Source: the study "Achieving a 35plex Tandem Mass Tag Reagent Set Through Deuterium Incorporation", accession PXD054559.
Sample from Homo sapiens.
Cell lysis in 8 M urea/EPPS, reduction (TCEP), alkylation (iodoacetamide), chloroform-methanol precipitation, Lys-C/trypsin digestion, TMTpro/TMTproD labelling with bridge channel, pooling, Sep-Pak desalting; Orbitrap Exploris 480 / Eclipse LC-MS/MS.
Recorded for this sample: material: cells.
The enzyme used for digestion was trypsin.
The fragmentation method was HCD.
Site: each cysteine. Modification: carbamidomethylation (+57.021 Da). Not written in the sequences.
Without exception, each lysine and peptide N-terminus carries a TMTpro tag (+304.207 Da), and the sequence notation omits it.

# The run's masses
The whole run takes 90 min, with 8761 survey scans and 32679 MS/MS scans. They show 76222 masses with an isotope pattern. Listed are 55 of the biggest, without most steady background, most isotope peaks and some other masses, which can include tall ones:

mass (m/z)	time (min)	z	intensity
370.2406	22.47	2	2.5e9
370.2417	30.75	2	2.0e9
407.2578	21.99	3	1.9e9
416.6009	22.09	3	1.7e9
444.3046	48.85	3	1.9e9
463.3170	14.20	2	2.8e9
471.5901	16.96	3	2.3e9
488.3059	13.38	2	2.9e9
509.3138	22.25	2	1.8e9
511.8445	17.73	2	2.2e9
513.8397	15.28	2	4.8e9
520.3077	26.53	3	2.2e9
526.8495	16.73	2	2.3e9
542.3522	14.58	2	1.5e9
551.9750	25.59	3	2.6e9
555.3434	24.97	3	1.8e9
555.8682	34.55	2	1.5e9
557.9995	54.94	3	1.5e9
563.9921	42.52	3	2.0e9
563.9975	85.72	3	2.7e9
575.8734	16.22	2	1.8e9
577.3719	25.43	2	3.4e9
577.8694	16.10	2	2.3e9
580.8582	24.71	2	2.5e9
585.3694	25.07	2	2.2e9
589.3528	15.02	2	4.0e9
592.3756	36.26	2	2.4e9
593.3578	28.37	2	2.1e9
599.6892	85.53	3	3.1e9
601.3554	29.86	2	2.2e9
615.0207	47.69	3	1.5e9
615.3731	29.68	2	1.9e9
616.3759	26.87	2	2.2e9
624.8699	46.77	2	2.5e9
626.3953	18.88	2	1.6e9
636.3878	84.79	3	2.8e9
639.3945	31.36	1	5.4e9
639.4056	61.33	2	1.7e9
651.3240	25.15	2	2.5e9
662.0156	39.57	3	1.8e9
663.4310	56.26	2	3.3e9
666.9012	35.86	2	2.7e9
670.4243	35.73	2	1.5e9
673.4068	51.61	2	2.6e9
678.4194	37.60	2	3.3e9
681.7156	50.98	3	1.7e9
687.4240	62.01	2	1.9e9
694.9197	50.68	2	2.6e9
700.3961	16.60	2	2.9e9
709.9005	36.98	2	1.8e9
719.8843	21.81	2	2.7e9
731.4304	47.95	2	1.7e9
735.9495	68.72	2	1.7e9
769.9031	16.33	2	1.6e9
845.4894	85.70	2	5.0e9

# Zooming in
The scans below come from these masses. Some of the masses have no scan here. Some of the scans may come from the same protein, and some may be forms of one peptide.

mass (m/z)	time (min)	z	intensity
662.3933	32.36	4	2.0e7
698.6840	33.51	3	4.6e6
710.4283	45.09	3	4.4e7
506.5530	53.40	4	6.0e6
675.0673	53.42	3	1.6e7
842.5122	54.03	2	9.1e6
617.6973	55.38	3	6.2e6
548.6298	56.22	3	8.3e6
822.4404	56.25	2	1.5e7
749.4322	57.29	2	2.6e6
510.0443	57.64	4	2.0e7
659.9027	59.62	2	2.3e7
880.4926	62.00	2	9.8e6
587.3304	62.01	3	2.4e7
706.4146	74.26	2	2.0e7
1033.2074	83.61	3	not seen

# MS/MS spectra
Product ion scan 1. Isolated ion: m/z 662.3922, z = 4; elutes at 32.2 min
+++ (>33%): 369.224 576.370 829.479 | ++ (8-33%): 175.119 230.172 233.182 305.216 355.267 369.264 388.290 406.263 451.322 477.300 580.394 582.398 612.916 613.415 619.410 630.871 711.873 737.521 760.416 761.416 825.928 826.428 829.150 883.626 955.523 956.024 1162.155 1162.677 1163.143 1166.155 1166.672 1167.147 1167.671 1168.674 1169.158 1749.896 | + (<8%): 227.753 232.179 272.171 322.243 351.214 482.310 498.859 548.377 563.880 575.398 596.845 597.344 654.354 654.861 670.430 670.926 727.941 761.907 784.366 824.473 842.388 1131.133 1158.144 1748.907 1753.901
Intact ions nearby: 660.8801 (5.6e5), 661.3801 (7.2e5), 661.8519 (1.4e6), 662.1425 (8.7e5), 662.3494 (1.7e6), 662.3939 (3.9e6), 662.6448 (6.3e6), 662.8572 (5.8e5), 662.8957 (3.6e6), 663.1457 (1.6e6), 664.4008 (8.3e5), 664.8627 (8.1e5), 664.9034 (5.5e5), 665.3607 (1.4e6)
Annotation: y1 +K 451.322; y2 +K 883.626; y3 2+ +I 498.859; y5 2+ +VE 612.916; y6 2+ +D 670.430; y7 2+ +D 727.941; y11 2+ 955.523; b1 +K 737.521; b1 2+ 369.264; b3 2+ +PE 482.310; b5 2+ +ND 596.845; b6 2+ +D 654.354; b7 2+ +D 711.873; b8 2+ +V 761.416; b9 2+ +E 825.928; whole tag 305.216; b5 2+ isotope 597.344; y5 2+ isotope 613.415; b6 2+ isotope 654.861; y6 2+ isotope 670.926; b9 2+ isotope 826.428; y11 2+ isotope 956.024
Peptide: KPENDDDVEIKK
P(correct): 99%
Not ruled out: -

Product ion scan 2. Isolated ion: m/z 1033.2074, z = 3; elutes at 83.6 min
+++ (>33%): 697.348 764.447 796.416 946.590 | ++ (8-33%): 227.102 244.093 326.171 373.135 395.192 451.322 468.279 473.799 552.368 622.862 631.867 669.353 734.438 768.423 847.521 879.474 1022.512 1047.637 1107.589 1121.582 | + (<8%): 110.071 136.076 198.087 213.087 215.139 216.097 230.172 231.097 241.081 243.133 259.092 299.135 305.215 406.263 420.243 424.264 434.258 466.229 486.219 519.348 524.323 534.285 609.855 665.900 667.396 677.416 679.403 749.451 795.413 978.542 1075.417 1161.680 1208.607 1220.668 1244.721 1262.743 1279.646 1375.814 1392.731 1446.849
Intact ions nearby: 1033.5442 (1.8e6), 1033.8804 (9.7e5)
Annotation: y1 +K 451.322; y2 +T 552.368; y3 +D 667.396; y4 +P 764.447; y5 +D 879.474; y6 +V 978.542; y7 +E 1107.589; y8 +I 1220.668; b1 +D 420.243; b2 +N 534.285; b3 +Y 697.348; b4 +V 796.416; b6 +PE 1022.512; b7 +V 1121.582; b8 +S 1208.607; b9 +A 1279.646; b10 +L 1392.731; a3 669.353; a4 768.423; int DP 213.087; int EI-CO 215.139; int DQ-CO 216.097; int PE 227.102; int EI 243.133; int DQ 244.093; int VPE 326.171; int DQE 373.135; int LDQE 486.219; Imm-Y 136.076; whole tag 305.215
Peptide: DNYVPEVSALDQEIIEVDPDTK
P(correct): 99%
Not ruled out: -

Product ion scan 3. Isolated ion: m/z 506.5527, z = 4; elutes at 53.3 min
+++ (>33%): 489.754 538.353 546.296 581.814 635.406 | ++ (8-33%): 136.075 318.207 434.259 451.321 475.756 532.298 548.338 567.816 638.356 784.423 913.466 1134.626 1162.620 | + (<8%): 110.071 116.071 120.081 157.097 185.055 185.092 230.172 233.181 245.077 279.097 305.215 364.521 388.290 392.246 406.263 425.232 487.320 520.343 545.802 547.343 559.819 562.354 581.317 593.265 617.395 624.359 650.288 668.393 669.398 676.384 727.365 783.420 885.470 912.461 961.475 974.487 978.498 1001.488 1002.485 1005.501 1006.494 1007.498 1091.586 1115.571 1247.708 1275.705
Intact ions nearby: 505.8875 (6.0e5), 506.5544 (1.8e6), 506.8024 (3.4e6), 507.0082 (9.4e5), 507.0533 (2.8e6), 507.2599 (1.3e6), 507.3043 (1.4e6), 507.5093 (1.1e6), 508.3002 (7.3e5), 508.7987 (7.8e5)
Annotation: y1 +K 451.321; y2 +S 538.353; y3 +P 635.406; y3 2+ 318.207; b4 2+ 425.232; b5 +E 978.498; b5 2+ 489.754; b6 +I 1091.586; b6 2+ 546.296; b7 +A 1162.620; b7 2+ 581.814; b8 +I 1275.705; b8 2+ 638.356; y2-H2O 520.343; y3-H2O 617.395; b5-NH3 961.475; a7 1134.626; a8 1247.708; int PS-CO 157.097; int PS 185.092; whole tag 305.215
Peptide: RVCEEIAIIPSK
P(correct): 99%
Not ruled out: -

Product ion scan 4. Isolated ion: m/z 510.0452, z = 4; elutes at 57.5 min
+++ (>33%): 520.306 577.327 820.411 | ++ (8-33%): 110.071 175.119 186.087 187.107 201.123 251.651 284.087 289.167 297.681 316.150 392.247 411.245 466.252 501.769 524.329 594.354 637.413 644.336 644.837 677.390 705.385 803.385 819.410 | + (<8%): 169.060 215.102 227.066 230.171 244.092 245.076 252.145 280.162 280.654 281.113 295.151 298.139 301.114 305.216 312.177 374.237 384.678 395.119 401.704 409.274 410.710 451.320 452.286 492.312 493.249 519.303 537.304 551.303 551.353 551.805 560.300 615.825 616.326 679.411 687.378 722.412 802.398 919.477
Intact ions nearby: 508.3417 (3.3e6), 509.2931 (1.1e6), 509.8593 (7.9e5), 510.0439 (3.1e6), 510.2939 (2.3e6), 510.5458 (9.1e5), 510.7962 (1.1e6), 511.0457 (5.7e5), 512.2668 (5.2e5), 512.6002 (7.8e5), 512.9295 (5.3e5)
Annotation: y1 +R 175.119; y2 +H 312.177; y3 +V 411.245; y4 +I 524.329; y5 +L 637.413; b1 +F 452.286; b2 +V 551.353; b3 +Q 679.411; b5 2+ +HD 466.252; b6 2+ +A 501.769; b7 2+ +V 551.303; b8 2+ +E 615.825; b9 2+ +G 644.336; y2-NH3 295.151; Imm-H 110.071; whole tag 305.216; b7 2+ isotope 551.805; b8 2+ isotope 616.326; b9 2+ isotope 644.837
Peptide: FVQHDAVEGILIVHR
P(correct): 99%
Not ruled out: -

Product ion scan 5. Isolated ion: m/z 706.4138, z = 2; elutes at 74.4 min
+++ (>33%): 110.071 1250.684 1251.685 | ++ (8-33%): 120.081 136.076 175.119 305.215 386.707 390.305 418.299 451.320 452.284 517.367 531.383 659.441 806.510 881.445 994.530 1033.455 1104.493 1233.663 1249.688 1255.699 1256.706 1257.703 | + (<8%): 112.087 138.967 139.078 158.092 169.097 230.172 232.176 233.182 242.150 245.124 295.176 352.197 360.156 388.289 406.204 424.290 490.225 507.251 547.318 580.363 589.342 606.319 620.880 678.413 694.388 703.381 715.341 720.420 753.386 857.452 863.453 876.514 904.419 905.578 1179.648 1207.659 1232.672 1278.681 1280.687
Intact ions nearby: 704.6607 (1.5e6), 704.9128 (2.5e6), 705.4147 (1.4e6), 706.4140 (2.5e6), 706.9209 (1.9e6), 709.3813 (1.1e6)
Annotation: y1 +R 175.119; y4 +GSS 406.204; y5 +T 507.251; y6 +V 606.319; y7 +F 753.386; y8 +Q 881.445; y9 +L 994.530; b1 +L 418.299; b2 +L 531.383; b3 +Q 659.441; b4 +F 806.510; b5 +V 905.578; y1-NH3 158.092; y2-NH3 245.124; y5-NH3 490.225; a1 390.305; Imm-R-NH3 112.087; Imm-F 120.081; whole tag 305.215
Peptide: LLQFVTGSSR
P(correct): 99%
Not ruled out: -

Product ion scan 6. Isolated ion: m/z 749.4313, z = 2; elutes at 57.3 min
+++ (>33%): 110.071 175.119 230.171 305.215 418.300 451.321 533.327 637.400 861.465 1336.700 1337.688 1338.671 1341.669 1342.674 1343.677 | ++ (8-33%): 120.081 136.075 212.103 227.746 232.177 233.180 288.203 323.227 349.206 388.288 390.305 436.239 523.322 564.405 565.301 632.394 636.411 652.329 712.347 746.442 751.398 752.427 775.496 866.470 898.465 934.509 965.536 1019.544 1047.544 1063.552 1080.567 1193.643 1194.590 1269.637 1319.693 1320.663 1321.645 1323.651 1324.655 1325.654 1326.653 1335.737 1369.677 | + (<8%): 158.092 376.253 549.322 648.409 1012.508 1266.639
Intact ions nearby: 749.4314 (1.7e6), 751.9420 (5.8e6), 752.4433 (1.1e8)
Annotation: y1 +K 451.321; y2 +W 637.400; y3 +D 752.427; y4 +N 866.470; y5 +V 965.536; y6 +D 1080.567; b1 +I 418.300; b2 +D 533.327; b3 +V 632.394; b4 +N 746.442; b5 +D 861.465; b6 +W 1047.544; a1 390.305; a6 1019.544; whole tag 305.215
Peptide: IDVNDWK
P(correct): 99%
Not ruled out: -

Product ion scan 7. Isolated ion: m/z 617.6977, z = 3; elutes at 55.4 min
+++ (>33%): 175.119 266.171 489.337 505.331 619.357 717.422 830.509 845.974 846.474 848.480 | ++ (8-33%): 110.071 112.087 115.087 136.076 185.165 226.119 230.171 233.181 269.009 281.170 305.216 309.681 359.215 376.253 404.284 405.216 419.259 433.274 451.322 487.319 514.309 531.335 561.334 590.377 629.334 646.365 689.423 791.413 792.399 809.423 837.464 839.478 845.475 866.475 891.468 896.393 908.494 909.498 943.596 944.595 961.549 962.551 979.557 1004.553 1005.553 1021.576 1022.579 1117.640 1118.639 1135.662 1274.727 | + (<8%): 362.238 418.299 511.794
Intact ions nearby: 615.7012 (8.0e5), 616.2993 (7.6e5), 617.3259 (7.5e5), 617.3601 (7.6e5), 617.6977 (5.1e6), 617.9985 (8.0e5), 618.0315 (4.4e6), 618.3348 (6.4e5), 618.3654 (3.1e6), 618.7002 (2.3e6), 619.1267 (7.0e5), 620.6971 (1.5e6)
Annotation: y1 +R 175.119; y4 +VTR 531.335; y4 2+ 266.171; y5 +D 646.365; y6 +Y 809.423; y6 2+ 405.216; y7 +V 908.494; y8 +L 1021.576; b1 +G 362.238; b2 +A 433.274; b3 +Q 561.334; b5 +GV 717.422; b6 +I 830.509; b7 +L 943.596; y4-NH3 514.309; y5-NH3 629.334; y6-H2O 791.413; y6-NH3 792.399; y7-NH3 891.468; y8-NH3 1004.553; y9-NH3 1117.640; a5 689.423; Imm-R-NH3 112.087; Imm-Y 136.076; whole tag 305.216; y8-NH3 isotope 1005.553; y9-NH3 isotope 1118.639
Peptide: GAQGVILVYDVTRR
P(correct): 99%
Not ruled out: -

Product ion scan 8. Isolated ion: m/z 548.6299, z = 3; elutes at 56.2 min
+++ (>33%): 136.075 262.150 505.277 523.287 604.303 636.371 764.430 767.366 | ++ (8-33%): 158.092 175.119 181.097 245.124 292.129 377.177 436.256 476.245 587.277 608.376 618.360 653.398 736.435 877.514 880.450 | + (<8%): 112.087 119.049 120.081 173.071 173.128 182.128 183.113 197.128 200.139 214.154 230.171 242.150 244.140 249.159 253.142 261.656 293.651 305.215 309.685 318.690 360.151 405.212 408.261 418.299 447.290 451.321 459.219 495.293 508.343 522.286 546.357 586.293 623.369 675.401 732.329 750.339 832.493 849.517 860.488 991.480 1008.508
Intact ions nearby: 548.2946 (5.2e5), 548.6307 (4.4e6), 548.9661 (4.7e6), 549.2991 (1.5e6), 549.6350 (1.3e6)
Annotation: y1 +R 175.119; y2 +S 262.150; y3 +D 377.177; y4 +V 476.245; y5 +Q 604.303; y6 +Y 767.366; y7 +L 880.450; y8 +Q 1008.508; b1 +M 436.256; b2 +S 523.287; b3 +L 636.371; b4 +Q 764.430; b5 +L 877.514; y1-NH3 158.092; y2-H2O 244.140; y2-NH3 245.124; y3-NH3 360.151; y4-NH3 459.219; y5-H2O 586.293; y5-NH3 587.277; y5-H2O 2+ 293.651; y6-NH3 750.339; y8-NH3 991.480; b2-H2O 505.277; b3-H2O 618.360; b5-NH3 860.488; a1 408.261; a2 495.293; a3 608.376; a4 736.435; a5 849.517; int LQ-CO 214.154; int LQ 242.150; int YQ 292.129; int QLY 405.212; Imm-R-NH3 112.087; Imm-Y 136.075; whole tag 305.215
Peptide: MSLQLYQVDSR
P(correct): 99%
Not ruled out: -

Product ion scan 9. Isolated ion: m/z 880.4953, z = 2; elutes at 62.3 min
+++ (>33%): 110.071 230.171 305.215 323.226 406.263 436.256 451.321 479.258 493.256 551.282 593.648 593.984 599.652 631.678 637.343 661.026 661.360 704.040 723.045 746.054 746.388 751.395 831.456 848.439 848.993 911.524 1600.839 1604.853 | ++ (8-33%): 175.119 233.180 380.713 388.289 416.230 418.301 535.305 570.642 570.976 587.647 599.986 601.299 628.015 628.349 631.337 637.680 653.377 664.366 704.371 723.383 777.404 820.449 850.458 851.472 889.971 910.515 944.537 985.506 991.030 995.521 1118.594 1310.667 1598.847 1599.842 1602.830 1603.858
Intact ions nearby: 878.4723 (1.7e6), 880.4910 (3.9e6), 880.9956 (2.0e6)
Annotation: y1 +K 451.321; y3 +SD 653.377; y6 +GSL 910.515; b1 +M 436.256; b2 +D 551.282; b3 +L 664.366; b4 +S 751.395; b5 +V 850.458; whole tag 305.215
Peptide: MDLSVGSLSDK
P(correct): 99%
Not ruled out: -

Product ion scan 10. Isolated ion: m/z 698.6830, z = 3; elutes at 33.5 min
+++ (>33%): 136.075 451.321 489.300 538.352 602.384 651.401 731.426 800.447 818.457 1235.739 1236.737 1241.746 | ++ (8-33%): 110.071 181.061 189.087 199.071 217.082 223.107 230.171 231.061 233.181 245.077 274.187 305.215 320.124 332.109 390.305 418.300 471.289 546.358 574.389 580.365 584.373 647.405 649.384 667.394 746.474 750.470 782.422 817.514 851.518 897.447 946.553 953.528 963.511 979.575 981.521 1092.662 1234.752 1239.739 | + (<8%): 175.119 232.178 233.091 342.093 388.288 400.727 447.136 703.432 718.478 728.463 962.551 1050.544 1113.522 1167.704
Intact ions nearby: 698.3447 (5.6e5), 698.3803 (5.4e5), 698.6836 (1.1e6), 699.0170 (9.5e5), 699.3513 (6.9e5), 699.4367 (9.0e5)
Annotation: y1 +K 451.321; y2 +S 538.352; y3 +E 667.394; y4 +D 782.422; y5 +D 897.447; y7 +SE 1113.522; b2 +PS 489.300; b3 +I 602.384; b4 +E 731.426; b5 +S 818.457; b6 +Y 981.521; y3-H2O 649.384; b2-H2O 471.289; b3-H2O 584.373; b5-H2O 800.447; b6-H2O 963.511; b7-H2O 1050.544; a3 574.389; a4 703.432; a6 953.528; int ES-CO 189.087; int ES-H2O 199.071; int ES 217.082; int DD 231.061; int ED 245.077; int SED 332.109; int SEDD 447.136; Imm-Y 136.075; whole tag 305.215
Peptide: PSIESYSEDDESK
P(correct): 99%
Not ruled out: -

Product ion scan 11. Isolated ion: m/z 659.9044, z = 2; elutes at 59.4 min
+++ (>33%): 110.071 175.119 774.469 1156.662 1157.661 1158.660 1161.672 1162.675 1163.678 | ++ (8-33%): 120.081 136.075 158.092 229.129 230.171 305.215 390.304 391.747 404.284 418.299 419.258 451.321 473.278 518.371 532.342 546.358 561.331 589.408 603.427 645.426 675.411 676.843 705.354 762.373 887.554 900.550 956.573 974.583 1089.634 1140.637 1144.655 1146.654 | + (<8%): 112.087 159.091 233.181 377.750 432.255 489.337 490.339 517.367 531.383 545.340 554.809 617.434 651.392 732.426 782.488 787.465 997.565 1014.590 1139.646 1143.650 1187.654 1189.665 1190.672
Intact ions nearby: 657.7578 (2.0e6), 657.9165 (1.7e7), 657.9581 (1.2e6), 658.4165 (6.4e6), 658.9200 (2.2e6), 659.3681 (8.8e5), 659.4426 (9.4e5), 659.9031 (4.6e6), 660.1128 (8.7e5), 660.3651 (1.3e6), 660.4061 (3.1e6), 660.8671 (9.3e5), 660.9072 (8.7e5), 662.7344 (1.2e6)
Annotation: y1 +R 175.119; y4 +SVA 432.255; y5 +L 545.340; y7 +EL 787.465; y8 +L 900.550; b1 +N 419.258; b2 +L 532.342; b4 +EL 774.469; b5 +L 887.554; b6 +S 974.583; y1-NH3 158.092; y2-NH3 229.129; b6-H2O 956.573; p-NH3 2+ 651.392; Imm-R-NH3 112.087; whole tag 305.215
Peptide: NLELLSVAR
P(correct): 95%
Not ruled out: -

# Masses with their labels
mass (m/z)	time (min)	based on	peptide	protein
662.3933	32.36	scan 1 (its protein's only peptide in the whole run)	KPENDDDVEIKK	SLC39A6 (rests on one peptide)
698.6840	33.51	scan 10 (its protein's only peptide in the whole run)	PSIESYSEDDESK	APC (rests on one peptide)
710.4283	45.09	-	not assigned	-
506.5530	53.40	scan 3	RVCEEIAIIPSK	RPS17
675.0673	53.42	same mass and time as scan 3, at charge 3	RVCEEIAIIPSK	RPS17
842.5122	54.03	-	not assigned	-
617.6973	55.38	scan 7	GAQGVILVYDVTRR	RAB18
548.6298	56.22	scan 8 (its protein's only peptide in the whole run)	MSLQLYQVDSR	PRKAA1 (rests on one peptide)
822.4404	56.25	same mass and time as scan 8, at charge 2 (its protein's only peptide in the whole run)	MSLQLYQVDSR	PRKAA1 (rests on one peptide)
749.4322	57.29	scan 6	IDVNDWK	SMURF2
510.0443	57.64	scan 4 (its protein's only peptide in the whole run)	FVQHDAVEGILIVHR	SHCBP1 (rests on one peptide)
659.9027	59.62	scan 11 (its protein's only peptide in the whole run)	NLELLSVAR	MRPL18 (rests on one peptide)
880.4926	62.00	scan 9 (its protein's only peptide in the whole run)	MDLSVGSLSDK	TNRC6B (rests on one peptide)
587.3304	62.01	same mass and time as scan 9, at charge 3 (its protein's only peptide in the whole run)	MDLSVGSLSDK	TNRC6B (rests on one peptide)
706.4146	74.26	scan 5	LLQFVTGSSR	SMURF2 (or a close relative)
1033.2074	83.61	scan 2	DNYVPEVSALDQEIIEVDPDTK	RPS17

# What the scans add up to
- Scans 2 and 3: 2 peptides of Small ribosomal subunit protein eS17 (RPS17, P08708). These scans cover residues 33-44 and 82-103 of its 135 residues.
- Scans 5 and 6: 2 peptides of E3 ubiquitin-protein ligase SMURF2 (SMURF2, Q9HAU4). These scans cover residues 632-638 and 671-680 of its 748 residues. 1 of the peptides could also come from a close relative.